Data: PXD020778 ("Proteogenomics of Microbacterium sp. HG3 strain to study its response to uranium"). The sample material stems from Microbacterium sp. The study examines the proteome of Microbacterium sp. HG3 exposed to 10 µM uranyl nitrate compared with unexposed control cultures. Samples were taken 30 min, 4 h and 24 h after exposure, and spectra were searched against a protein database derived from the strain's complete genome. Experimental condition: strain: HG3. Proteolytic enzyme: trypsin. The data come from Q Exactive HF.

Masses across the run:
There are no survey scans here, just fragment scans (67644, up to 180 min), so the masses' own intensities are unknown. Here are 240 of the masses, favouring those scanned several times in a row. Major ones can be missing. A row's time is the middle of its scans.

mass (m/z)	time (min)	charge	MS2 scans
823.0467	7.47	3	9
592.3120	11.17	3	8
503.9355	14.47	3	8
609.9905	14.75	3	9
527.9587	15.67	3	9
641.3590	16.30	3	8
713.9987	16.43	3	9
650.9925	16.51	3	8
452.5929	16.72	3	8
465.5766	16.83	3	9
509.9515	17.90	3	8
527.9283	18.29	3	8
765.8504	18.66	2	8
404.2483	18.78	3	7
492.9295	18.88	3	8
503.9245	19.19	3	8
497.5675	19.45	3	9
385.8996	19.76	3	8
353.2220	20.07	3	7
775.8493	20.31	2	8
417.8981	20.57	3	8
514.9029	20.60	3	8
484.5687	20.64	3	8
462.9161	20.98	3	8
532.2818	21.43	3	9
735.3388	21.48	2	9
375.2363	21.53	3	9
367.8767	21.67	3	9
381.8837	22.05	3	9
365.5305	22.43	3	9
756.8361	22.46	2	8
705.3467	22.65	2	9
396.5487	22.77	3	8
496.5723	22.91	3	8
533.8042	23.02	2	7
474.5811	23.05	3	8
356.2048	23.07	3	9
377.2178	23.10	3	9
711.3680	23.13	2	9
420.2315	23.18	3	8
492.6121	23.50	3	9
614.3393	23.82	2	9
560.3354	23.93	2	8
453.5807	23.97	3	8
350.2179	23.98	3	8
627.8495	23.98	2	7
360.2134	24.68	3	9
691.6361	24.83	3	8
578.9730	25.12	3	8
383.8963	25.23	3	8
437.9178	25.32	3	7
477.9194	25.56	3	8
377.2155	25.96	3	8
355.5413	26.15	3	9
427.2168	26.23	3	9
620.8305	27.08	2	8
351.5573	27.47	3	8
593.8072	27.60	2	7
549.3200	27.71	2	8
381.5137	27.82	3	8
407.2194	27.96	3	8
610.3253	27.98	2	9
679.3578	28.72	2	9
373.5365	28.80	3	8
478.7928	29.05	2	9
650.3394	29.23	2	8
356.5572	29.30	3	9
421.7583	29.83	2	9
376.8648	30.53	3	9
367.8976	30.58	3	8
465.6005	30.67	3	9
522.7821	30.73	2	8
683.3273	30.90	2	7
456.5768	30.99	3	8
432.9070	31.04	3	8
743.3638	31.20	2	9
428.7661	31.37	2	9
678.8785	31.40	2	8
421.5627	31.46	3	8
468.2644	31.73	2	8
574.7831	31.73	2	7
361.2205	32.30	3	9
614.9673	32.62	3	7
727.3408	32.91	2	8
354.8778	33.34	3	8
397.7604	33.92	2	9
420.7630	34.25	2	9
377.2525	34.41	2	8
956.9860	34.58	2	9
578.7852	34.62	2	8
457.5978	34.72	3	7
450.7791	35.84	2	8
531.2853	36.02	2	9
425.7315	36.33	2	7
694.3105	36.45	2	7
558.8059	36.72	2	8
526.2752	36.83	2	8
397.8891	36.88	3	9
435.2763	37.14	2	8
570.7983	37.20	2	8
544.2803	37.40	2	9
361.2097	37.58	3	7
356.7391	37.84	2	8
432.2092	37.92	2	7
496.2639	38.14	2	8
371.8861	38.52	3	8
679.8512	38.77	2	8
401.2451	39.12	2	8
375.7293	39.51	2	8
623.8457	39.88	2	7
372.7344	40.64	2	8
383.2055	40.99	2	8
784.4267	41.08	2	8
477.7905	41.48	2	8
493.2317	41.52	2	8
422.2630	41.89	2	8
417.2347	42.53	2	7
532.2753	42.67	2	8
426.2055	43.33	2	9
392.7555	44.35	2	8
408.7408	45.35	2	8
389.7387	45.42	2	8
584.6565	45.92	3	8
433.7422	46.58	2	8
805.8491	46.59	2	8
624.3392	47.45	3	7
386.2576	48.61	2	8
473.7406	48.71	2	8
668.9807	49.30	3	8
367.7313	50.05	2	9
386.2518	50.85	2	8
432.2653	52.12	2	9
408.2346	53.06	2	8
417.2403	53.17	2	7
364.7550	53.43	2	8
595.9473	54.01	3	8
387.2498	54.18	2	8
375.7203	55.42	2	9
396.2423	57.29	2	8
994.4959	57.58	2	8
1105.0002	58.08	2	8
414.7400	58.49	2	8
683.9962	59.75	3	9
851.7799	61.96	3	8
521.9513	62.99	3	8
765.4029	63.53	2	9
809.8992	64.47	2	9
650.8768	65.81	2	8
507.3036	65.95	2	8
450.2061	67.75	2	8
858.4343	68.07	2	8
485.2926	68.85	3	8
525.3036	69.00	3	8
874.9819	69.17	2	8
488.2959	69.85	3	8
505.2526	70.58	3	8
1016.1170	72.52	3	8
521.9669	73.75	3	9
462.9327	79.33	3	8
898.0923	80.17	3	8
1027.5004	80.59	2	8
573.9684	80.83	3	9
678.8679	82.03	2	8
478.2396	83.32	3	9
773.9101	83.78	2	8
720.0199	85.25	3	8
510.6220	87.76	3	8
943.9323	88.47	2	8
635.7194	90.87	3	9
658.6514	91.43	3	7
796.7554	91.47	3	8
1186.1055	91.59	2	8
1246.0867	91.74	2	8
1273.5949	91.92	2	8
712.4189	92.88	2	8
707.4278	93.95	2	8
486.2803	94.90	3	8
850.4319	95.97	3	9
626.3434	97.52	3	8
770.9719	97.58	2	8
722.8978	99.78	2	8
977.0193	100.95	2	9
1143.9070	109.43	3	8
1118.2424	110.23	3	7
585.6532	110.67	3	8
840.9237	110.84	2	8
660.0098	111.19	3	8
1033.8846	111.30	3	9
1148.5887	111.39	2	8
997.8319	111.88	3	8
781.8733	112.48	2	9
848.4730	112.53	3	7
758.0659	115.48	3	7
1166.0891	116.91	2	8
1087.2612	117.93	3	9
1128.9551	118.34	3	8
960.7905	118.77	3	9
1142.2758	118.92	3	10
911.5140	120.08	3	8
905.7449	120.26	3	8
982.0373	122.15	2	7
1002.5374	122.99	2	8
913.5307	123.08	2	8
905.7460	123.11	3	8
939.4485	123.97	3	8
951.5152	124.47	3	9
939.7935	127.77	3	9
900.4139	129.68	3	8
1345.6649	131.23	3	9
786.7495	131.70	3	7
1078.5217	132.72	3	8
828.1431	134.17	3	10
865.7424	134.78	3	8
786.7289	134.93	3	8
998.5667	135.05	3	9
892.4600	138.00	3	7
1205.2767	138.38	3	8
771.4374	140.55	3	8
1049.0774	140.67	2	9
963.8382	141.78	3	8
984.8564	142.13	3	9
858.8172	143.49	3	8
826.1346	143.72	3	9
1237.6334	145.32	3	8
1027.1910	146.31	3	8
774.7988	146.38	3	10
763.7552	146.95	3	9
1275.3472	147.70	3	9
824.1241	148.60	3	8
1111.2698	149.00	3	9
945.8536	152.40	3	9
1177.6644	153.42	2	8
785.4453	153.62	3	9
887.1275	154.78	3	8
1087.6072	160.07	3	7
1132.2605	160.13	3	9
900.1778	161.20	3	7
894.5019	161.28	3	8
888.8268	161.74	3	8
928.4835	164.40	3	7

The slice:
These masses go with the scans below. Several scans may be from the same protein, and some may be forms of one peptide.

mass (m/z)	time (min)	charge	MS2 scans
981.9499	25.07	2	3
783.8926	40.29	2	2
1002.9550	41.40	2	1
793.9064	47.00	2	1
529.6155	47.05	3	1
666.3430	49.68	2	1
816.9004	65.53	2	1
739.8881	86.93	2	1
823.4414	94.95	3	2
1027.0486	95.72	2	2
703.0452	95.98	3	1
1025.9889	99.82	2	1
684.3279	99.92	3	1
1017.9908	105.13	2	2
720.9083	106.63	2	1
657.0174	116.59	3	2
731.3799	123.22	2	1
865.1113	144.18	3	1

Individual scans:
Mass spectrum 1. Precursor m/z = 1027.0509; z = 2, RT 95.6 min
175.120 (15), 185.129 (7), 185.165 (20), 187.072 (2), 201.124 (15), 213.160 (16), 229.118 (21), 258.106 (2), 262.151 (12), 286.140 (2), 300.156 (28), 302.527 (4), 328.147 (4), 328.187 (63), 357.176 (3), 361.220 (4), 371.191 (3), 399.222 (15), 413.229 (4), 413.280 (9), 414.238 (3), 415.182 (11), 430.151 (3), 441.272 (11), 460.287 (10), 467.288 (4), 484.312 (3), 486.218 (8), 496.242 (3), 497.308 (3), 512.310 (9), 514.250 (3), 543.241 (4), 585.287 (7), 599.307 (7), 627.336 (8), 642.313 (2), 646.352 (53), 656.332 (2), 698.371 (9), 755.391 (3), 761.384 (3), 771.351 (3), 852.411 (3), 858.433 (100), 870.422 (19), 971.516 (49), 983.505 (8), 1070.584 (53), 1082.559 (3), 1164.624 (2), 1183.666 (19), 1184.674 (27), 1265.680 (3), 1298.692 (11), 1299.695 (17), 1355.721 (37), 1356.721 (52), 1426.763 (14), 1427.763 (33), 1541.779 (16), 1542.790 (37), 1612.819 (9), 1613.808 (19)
Peak annotations:
m/z 175.120: y1
m/z 262.151: y2
m/z 361.220: y3
m/z 460.287: y4
m/z 646.352: y6
m/z 761.384: y7
m/z 858.433: y8
m/z 971.516: y9
m/z 1070.584: y10
m/z 1183.666: y11
m/z 1298.692: y12
m/z 1355.721: y13
m/z 1426.763: y14
m/z 1541.779: y15
m/z 1612.819: y16
m/z 213.160: b2
m/z 328.187: b3
m/z 441.272: b4
m/z 512.310: b5
m/z 627.336: b6
m/z 698.371: b7
m/z 755.391: b8
m/z 870.422: b9
m/z 983.505: b10
m/z 852.411: b9-H2O
m/z 185.165: a2
m/z 484.312: a5
m/z 185.129: int. LA
m/z 187.072: int. AD
m/z 201.124: int. DL-CO
m/z 229.118: int. DL
m/z 286.140: int. GDI
m/z 300.156: int. DLA
m/z 357.176: int. AGDI
m/z 371.191: int. LADA
m/z 399.222: int. VDLA
m/z 415.182: int. DLAD
m/z 1184.674: y11 isotope
m/z 1356.721: y13 isotope
Sequences that fit:
1) LVDLADAGDIVLPDGEVVSR | probable, 90%

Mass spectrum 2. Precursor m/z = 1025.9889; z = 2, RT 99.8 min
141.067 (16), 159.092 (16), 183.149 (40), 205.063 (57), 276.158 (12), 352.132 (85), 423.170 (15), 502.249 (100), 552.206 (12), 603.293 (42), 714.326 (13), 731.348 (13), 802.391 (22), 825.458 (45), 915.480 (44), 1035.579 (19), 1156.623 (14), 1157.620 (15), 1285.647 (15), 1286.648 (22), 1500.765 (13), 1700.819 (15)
Peak annotations:
m/z 276.158: y2
m/z 502.249: y4
m/z 603.293: y5
m/z 731.348: y6
m/z 802.391: y7
m/z 915.480: y8
m/z 1156.623: y10
m/z 1285.647: y11
m/z 205.063: b2
m/z 352.132: b3
m/z 423.170: b4
m/z 552.206: b5
m/z 714.326: y6-NH3
m/z 141.067: b2-CH4SO
m/z 1157.620: y10 isotope
m/z 1286.648: y11 isotope
Sequences that fit:
1) M[Oxidation]GFAEDVEQILAQTPEEK | secure, 99%

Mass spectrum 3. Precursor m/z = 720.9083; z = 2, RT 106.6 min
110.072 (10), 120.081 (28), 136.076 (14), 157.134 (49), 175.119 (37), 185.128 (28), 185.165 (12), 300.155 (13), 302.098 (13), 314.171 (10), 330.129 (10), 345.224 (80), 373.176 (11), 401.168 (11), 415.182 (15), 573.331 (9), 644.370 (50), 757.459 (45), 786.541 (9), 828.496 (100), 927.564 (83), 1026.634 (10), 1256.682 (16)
Peak annotations:
m/z 175.119: y1
m/z 345.224: y3
m/z 573.331: y5
m/z 644.370: y6
m/z 757.459: y7
m/z 828.496: y8
m/z 927.564: y9
m/z 1026.634: y10
m/z 1256.682: y12
m/z 185.128: b2
m/z 300.155: b3
m/z 415.182: b4
m/z 157.134: a2
m/z 302.098: int. ADD
m/z 314.171: int. DVV
m/z 330.129: int. DDV
m/z 401.168: int. ADDV
Sequences that fit:
1) LADDVVAIALDGLR | favoured, 70%
2) LADDVVALALDGLR | outside chance, 30%
The sequence fits with Ile and with Leu.

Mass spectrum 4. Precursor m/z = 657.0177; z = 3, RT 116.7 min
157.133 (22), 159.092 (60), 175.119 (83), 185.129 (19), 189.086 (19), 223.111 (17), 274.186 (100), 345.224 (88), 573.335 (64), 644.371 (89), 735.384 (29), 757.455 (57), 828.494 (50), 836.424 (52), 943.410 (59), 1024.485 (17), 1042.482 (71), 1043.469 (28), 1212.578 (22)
Peak annotations:
m/z 175.119: y1
m/z 345.224: y3
m/z 573.335: y5
m/z 644.371: y6
m/z 757.455: y7
m/z 828.494: y8
m/z 943.410: b9
m/z 1042.482: b10
m/z 1212.578: b12
m/z 157.133: int. LA-CO
m/z 185.129: int. LA
Sequences that fit:
1) EGADRLADDVVAIALDGLR | uncertain, 60%
2) EGADRLADDVVALALDGLR | outside chance, 25%
The sequence fits with Ile and with Leu.

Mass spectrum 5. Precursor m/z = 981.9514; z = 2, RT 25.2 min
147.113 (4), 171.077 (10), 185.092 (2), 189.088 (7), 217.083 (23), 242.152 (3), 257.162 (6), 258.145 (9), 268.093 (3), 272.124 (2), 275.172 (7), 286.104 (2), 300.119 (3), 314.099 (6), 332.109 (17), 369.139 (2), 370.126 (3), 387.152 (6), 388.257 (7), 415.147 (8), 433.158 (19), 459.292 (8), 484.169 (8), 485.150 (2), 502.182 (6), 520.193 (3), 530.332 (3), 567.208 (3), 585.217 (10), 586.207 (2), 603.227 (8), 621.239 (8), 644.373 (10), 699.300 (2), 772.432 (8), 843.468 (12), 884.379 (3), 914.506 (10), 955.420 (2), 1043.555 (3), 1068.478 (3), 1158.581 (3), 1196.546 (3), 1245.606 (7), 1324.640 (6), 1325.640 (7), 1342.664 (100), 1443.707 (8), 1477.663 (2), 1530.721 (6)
Peak annotations:
m/z 147.113: y1
m/z 275.172: y2
m/z 388.257: y3
m/z 459.292: y4
m/z 530.332: y5
m/z 644.373: y6
m/z 772.432: y7
m/z 843.468: y8
m/z 914.506: y9
m/z 1043.555: y10
m/z 1158.581: y11
m/z 1245.606: y12
m/z 1342.664: y13
m/z 1443.707: y14
m/z 1530.721: y15
m/z 217.083: b2
m/z 332.109: b3
m/z 433.158: b4
m/z 520.193: b5
m/z 621.239: b6
m/z 257.162: y2-H2O
m/z 258.145: y2-NH3
m/z 1324.640: y13-H2O
m/z 1325.640: y13-NH3
m/z 314.099: b3-H2O
m/z 415.147: b4-H2O
m/z 502.182: b5-H2O
m/z 603.227: b6-H2O
m/z 189.088: a2
m/z 185.092: int. PS
m/z 242.152: int. LQ
m/z 272.124: int. EAA
m/z 300.119: int. PSD
m/z 387.152: int. DEAA
Sequences that fit:
1) TDDTSTPSDEAAQNAALQK | secure, 99%

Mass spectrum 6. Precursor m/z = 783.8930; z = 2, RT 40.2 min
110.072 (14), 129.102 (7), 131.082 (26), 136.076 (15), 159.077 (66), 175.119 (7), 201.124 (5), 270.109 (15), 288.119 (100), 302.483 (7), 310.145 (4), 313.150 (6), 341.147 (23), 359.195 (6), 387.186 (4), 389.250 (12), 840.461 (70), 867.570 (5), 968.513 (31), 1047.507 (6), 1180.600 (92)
Peak annotations:
m/z 175.119: y1
m/z 389.250: y3
m/z 840.461: y8
m/z 968.513: y10
m/z 1180.600: y12
m/z 159.077: b2
m/z 288.119: b3
m/z 387.186: b4
m/z 270.109: b3-H2O
m/z 131.082: a2
m/z 359.195: a4
m/z 341.147: int. PDGA
Sequences that fit:
1) SAEVPDGAPAPADTLR | probable, 90%

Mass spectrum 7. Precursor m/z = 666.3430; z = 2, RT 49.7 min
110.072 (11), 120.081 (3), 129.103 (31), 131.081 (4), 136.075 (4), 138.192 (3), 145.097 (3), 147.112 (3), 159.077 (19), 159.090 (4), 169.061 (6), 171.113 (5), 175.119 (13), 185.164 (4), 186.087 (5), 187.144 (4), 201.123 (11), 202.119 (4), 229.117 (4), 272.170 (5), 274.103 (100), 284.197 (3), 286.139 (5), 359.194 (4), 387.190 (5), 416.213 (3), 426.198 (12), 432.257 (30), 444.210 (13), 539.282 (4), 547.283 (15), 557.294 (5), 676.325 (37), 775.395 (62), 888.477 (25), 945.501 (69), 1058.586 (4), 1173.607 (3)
Peak annotations:
m/z 175.119: y1
m/z 432.257: y4
m/z 547.283: y5
m/z 676.325: y6
m/z 775.395: y7
m/z 888.477: y8
m/z 945.501: y9
m/z 1058.586: y10
m/z 1173.607: y11
m/z 159.077: b2
m/z 274.103: b3
m/z 387.190: b4
m/z 444.210: b5
m/z 557.294: b6
m/z 426.198: b5-H2O
m/z 539.282: b6-H2O
m/z 131.081: a2
m/z 359.194: a4
m/z 416.213: a5
m/z 171.113: int. LG
m/z 201.123: int. TV
m/z 229.117: int. DL
m/z 284.197: int. LGL
m/z 286.139: int. GDL
Sequences that fit:
1) TGDLGLVEDGTVR | secure, 99%

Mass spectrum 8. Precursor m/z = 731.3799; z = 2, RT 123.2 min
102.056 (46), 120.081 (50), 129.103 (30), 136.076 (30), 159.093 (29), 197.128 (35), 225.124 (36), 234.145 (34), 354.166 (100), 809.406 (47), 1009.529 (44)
Peak annotations:
m/z 234.145: y2
m/z 809.406: y7
m/z 1009.529: y9
m/z 225.124: b2
m/z 354.166: b3
m/z 129.103: y1-H2O
m/z 197.128: a2
m/z 102.056: Imm-E
m/z 120.081: Imm-F
Sequences that fit:
1) [Gln->pyro-Glu]-QIEVSIIDEAFSK | probable, 90%

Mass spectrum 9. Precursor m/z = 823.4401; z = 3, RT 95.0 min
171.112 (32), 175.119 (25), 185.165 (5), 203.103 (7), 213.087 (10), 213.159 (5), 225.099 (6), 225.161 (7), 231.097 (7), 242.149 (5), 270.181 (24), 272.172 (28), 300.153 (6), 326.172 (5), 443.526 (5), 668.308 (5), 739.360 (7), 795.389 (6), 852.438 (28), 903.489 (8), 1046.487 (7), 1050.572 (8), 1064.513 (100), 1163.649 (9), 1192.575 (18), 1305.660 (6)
Peak annotations:
m/z 175.119: y1
m/z 668.308: y5
m/z 739.360: y6
m/z 852.438: y7
m/z 1064.513: y9
m/z 1192.575: y10
m/z 1305.660: y11
m/z 171.112: b2
m/z 270.181: b3
m/z 903.489: b9
m/z 1050.572: b10
m/z 1163.649: b11
m/z 213.087: int. PD
m/z 242.149: int. IQ
m/z 326.172: int. PDL
Sequences that fit:
1) AVVVADGKYFIIQPDLASWGYR | secure, 99%

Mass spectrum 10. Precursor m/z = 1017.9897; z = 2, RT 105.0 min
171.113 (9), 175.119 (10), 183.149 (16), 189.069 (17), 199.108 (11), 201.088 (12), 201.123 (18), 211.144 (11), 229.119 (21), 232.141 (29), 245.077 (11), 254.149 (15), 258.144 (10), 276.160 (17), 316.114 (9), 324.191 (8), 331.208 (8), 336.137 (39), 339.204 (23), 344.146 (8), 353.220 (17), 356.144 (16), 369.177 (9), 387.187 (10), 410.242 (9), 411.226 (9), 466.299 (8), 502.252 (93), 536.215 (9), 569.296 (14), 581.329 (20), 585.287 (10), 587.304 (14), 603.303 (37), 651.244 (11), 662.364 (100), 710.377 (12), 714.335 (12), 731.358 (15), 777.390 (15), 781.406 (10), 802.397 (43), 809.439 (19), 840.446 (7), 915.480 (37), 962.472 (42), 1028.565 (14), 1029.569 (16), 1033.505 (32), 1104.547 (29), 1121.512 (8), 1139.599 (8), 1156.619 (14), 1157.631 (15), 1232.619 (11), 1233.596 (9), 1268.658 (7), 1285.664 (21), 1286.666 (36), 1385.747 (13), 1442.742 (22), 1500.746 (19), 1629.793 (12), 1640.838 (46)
Compared with scan 2, this peptide measures about 16.00 Da lighter. The peaks in common include that scan's y2, y4, y5, y6, y7, y8, y10 and y11. Shifted by that mass: scan 2's b2 to 189.069, b3 to 336.137, b5 to 536.215.
Peak annotations:
m/z 276.160: y2
m/z 502.252: y4
m/z 603.303: y5
m/z 731.358: y6
m/z 802.397: y7
m/z 915.480: y8
m/z 1028.565: y9
m/z 1156.619: y10
m/z 1285.664: y11
m/z 189.069: b2
m/z 336.137: b3
m/z 536.215: b5
m/z 651.244: b6
m/z 1233.596: b11
m/z 258.144: y2-H2O
m/z 387.187: y3-H2O
m/z 585.287: y5-H2O
m/z 714.335: y6-NH3
m/z 1139.599: y10-NH3
m/z 1268.658: y11-NH3
m/z 316.114: int. AED
m/z 344.146: int. EDV
m/z 356.144: int. PEE
m/z 1029.569: y9 isotope
m/z 1157.631: y10 isotope
Sequences that fit:
1) MGFAEDVEQILAQTPEEK | secure, 99%

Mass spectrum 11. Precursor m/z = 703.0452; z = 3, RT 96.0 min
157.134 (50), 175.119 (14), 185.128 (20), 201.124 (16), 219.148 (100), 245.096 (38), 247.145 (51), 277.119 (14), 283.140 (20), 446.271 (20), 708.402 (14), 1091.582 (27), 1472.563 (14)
Peak annotations:
m/z 175.119: y1
m/z 446.271: y4
m/z 708.402: y6
m/z 1091.582: y10
m/z 185.128: b2
m/z 157.134: a2
m/z 283.140: int. PGQ
Sequences that fit:
1) AIIDLGSGAFAPGQTYVALSR | probable, 90%

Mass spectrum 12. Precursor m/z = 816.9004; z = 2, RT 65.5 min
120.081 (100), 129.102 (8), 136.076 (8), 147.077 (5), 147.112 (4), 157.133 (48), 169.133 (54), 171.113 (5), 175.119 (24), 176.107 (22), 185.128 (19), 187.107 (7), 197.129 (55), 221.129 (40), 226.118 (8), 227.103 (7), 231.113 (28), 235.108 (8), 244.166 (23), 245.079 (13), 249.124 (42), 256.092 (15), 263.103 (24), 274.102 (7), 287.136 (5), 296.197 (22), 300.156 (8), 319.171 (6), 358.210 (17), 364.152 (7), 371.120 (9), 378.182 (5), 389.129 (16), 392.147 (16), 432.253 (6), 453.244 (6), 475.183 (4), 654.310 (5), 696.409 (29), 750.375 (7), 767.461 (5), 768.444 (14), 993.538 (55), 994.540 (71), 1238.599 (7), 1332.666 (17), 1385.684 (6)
Peak annotations:
m/z 147.112: y1
m/z 244.166: y2
m/z 358.210: y3
m/z 696.409: y6
m/z 993.538: y9
m/z 249.124: b2
m/z 129.102: y1-H2O
m/z 231.113: b2-H2O
m/z 378.182: b3-H2O
m/z 221.129: a2
m/z 364.152: int. TFD
m/z 392.147: int. FDE
m/z 453.244: int. PQLN
m/z 120.081: Imm-F
Sequences that fit:
1) FTFDEPEAPQLNPK | probable, 90%

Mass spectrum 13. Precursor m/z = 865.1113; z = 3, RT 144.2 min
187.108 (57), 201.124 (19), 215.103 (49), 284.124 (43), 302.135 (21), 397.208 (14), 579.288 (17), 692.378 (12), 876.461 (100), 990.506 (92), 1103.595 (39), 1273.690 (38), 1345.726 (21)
Peak annotations:
m/z 579.288: y5
m/z 692.378: y6
m/z 876.461: y8
m/z 990.506: y9
m/z 1103.595: y10
m/z 1273.690: y12
m/z 215.103: b2
m/z 302.135: b3
m/z 284.124: b3-H2O
m/z 397.208: b4-H2O
m/z 187.108: a2
m/z 201.124: int. SL
Sequences that fit:
1) DVSLASFDDSVIAGLINPSITAMTR | probable, 90%

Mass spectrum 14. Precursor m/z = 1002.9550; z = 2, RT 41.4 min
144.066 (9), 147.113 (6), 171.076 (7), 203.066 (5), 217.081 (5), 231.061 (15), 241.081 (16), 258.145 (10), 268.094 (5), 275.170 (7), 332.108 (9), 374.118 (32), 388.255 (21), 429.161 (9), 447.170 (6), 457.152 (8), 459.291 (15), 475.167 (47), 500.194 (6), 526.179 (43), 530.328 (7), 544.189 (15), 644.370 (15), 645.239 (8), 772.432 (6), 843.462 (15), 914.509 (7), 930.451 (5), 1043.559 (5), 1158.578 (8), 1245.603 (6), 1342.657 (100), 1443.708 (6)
Relative to scan 5, this peptide measures about 42.01 Da heavier. The peaks in common include that scan's y6, y7, y8, y9, y11, y12, y13 and y14. Shifted by that mass: scan 5's b3 to 374.118, b4 to 475.167.
Peak annotations:
m/z 147.113: y1
m/z 275.170: y2
m/z 388.255: y3
m/z 459.291: y4
m/z 530.328: y5
m/z 644.370: y6
m/z 772.432: y7
m/z 843.462: y8
m/z 914.509: y9
m/z 1158.578: y11
m/z 1245.603: y12
m/z 1342.657: y13
m/z 1443.708: y14
m/z 144.066: b1
m/z 374.118: b3
m/z 475.167: b4
m/z 258.145: y2-NH3
m/z 241.081: b2-H2O
m/z 457.152: b4-H2O
m/z 544.189: b5-H2O
m/z 645.239: b6-H2O
m/z 447.170: a4
m/z 203.066: int. SD
m/z 217.081: int. DT
m/z 231.061: int. DD
m/z 332.108: int. DDT
m/z 429.161: int. PSDE
m/z 500.194: int. PSDEA
Sequences that fit:
1) [Acetyl]-TDDTSTPSDEAAQNAALQK | secure, 99%

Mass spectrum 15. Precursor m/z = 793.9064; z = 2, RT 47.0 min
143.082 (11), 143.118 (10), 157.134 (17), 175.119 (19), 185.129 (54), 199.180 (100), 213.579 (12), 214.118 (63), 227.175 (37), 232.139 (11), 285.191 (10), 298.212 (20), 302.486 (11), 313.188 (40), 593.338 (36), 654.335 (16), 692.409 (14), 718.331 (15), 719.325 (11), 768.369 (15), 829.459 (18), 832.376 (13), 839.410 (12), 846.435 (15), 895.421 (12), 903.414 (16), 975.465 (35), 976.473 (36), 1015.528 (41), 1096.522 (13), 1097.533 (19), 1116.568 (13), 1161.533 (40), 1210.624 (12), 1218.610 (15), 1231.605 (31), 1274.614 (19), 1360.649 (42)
Peak annotations:
m/z 175.119: y1
m/z 232.139: y2
m/z 593.338: y5
m/z 692.409: y6
m/z 829.459: y7
m/z 1015.528: y9
m/z 1116.568: y10
m/z 1231.605: y11
m/z 1360.649: y12
m/z 227.175: b2
m/z 895.421: b8
m/z 976.473: b9-H2O
m/z 199.180: a2
Sequences that fit:
1) LIEDTGEHVFITGR | probable, 90%

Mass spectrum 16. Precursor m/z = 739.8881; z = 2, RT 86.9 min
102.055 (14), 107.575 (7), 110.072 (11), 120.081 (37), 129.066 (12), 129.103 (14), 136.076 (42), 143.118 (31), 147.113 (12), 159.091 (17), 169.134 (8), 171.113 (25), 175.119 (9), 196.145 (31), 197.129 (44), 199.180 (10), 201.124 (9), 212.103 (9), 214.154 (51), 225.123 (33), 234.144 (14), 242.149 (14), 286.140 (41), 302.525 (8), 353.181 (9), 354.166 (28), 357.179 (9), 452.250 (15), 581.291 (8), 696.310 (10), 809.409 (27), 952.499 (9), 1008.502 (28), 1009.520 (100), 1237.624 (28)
Against scan 8, the neutral mass is about 17.02 Da heavier. The peaks in common include scan 8's y2, y7 and y9.
Peak annotations:
m/z 147.113: y1
m/z 234.144: y2
m/z 452.250: y4
m/z 581.291: y5
m/z 696.310: y6
m/z 809.409: y7
m/z 1009.520: y9
m/z 1237.624: y11
m/z 242.149: b2
m/z 129.103: y1-H2O
m/z 225.123: b2-NH3
m/z 353.181: b3-H2O
m/z 354.166: b3-NH3
m/z 214.154: a2
m/z 201.124: int. SI
m/z 102.055: Imm-E
m/z 120.081: Imm-F
Sequences that fit:
1) QIEVSIIDEAFSK | secure, 99%

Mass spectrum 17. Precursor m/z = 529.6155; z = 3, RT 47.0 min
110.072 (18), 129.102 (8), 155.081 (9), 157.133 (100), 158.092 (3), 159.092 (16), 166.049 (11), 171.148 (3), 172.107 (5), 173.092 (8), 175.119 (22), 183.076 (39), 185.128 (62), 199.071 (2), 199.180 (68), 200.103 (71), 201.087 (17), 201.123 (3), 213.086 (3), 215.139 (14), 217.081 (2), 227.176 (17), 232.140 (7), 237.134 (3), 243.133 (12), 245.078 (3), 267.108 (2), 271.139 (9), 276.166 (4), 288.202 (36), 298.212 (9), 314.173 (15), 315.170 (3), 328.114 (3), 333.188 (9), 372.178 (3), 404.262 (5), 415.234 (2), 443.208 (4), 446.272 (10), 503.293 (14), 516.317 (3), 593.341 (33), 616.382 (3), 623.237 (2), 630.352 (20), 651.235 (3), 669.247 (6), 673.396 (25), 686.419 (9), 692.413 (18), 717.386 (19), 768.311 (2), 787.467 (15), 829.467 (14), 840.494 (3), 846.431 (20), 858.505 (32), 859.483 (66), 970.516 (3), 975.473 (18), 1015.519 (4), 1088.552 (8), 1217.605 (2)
Same neutral mass as scan 15, at another charge and at about the same time. Recurring here: scan 15's b2, y1, y2, y5, y6, y7 and y9.
Peak annotations:
m/z 175.119: y1
m/z 232.140: y2
m/z 333.188: y3
m/z 446.272: y4
m/z 593.341: y5
m/z 692.413: y6
m/z 829.467: y7
m/z 415.234: y7++
m/z 1015.519: y9
m/z 227.176: b2
m/z 158.092: y1-NH3
m/z 199.180: a2
m/z 110.072: Imm-H
Sequences that fit:
1) LIEDTGEHVFITGR | probable, 90%
Probable co-eluting peptide: AQATGIIDLR, 2+, precursor 529.30. Ions: b2 200.103, b3 271.139, y2 288.202, y4 516.317, y6 686.419, y7 787.467, y8 858.505

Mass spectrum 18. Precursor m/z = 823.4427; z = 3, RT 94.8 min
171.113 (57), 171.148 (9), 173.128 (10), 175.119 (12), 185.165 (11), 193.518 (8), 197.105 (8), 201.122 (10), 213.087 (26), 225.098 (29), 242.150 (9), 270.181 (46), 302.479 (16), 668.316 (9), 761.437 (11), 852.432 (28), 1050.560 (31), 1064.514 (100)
The same precursor as scan 9 and at about the same time. The peaks in common include that scan's b2, b3, b10, y1, y5, y7 and y9.
Peak annotations:
m/z 175.119: y1
m/z 668.316: y5
m/z 852.432: y7
m/z 1064.514: y9
m/z 171.113: b2
m/z 270.181: b3
m/z 1050.560: b10
m/z 213.087: int. PD
m/z 242.150: int. IQ
Sequences that fit:
1) AVVVADGKYFIIQPDLASWGYR | probable, 90%

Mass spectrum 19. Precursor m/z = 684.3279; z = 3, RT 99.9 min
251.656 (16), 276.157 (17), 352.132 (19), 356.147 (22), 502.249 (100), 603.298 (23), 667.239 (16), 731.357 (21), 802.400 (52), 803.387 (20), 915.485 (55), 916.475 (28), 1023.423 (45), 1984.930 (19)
The same neutral mass as scan 2, at another charge and at about the same time. The peaks in common include that scan's b3, y2, y4, y5, y6, y7 and y8.
Peak annotations:
m/z 276.157: y2
m/z 502.249: y4
m/z 603.298: y5
m/z 731.357: y6
m/z 802.400: y7
m/z 915.485: y8
m/z 352.132: b3
m/z 667.239: b6
m/z 1023.423: b9
m/z 356.147: int. PEE
Sequences that fit:
1) M[Oxidation]GFAEDVEQILAQTPEEK | secure, 99%

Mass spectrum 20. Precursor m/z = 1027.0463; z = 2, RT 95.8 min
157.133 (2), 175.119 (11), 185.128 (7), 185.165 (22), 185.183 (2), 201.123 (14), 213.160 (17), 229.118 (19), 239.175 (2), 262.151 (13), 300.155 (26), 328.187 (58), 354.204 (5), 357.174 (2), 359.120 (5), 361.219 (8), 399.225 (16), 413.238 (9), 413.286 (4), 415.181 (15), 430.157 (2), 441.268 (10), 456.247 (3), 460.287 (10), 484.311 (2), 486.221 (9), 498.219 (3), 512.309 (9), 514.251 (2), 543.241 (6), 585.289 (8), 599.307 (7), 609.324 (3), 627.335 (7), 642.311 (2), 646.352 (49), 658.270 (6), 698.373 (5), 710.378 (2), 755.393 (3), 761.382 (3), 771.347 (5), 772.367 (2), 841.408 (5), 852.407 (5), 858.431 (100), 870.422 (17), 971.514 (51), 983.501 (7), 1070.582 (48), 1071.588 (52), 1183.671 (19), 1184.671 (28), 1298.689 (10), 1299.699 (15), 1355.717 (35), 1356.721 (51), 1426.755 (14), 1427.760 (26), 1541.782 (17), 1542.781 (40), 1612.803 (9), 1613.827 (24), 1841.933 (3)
The same precursor as scan 1 and at about the same time. Shared peaks include that scan's y9, y10, y11, y12, y13, y14, y15 and y16.
Peak annotations:
m/z 175.119: y1
m/z 262.151: y2
m/z 361.219: y3
m/z 460.287: y4
m/z 646.352: y6
m/z 761.382: y7
m/z 858.431: y8
m/z 971.514: y9
m/z 1070.582: y10
m/z 1183.671: y11
m/z 1298.689: y12
m/z 1355.717: y13
m/z 1426.755: y14
m/z 1541.782: y15
m/z 1612.803: y16
m/z 213.160: b2
m/z 328.187: b3
m/z 441.268: b4
m/z 512.309: b5
m/z 627.335: b6
m/z 698.373: b7
m/z 755.393: b8
m/z 870.422: b9
m/z 983.501: b10
m/z 841.408: y8-NH3
m/z 609.324: b6-H2O
m/z 852.407: b9-H2O
m/z 185.165: a2
m/z 484.311: a5
m/z 157.133: int. LA-CO
m/z 185.128: int. LA
m/z 201.123: int. DL-CO
m/z 229.118: int. DL
m/z 300.155: int. DLA
m/z 357.174: int. AGDI
m/z 359.120: int. DAGD
m/z 399.225: int. VDLA
m/z 415.181: int. DLAD
m/z 498.219: int. PDGEV
m/z 1071.588: y10 isotope
m/z 1299.699: y12 isotope
m/z 1356.721: y13 isotope
Sequences that fit:
1) LVDLADAGDIVLPDGEVVSR | secure, 99%

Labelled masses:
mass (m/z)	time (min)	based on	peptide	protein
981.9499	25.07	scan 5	TDDTSTPSDEAAQNAALQK	-
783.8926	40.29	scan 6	SAEVPDGAPAPADTLR	-
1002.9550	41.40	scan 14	[Acetyl]-TDDTSTPSDEAAQNAALQK	-
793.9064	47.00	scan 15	LIEDTGEHVFITGR	AAA family ATPase (A0AAD3X3S8)
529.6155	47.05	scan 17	LIEDTGEHVFITGR	AAA family ATPase (A0AAD3X3S8)
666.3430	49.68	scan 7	TGDLGLVEDGTVR	-
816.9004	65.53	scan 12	FTFDEPEAPQLNPK	-
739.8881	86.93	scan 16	QIEVSIIDEAFSK	-
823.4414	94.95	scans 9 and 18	AVVVADGKYFIIQPDLASWGYR	-
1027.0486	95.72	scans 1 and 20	LVDLADAGDIVLPDGEVVSR	-
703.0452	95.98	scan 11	AIIDLGSGAFAPGQTYVALSR	AAA family ATPase (A0AAD3X3S8)
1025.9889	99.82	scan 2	M[Oxidation]GFAEDVEQILAQTPEEK	-
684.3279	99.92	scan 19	M[Oxidation]GFAEDVEQILAQTPEEK	-
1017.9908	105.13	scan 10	MGFAEDVEQILAQTPEEK	-
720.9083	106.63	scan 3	LADDVVAIALDGLR (I or L uncertain)	TetR/AcrR family transcriptional regulator (A0AAJ6APZ6)
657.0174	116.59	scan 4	EGADRLADDVVAIALDGLR (I or L uncertain)	TetR/AcrR family transcriptional regulator (A0AAJ6APZ6)
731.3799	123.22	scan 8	[Gln->pyro-Glu]-QIEVSIIDEAFSK	-
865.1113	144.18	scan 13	DVSLASFDDSVIAGLINPSITAMTR	-

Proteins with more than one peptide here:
- Scans 3 and 4: 2 peptides of TetR/AcrR family transcriptional regulator (PWF71_05095, A0AAJ6APZ6, Microbacterium maritypicum). These scans cover residues 185-203 of its 213 residues.
- Scans 11, 15 and 17: 2 peptides of AAA family ATPase (F6W70_00530, A0AAD3X3S8, Microbacterium maritypicum). These scans cover residues 19-32 and 404-424 of its 467 residues.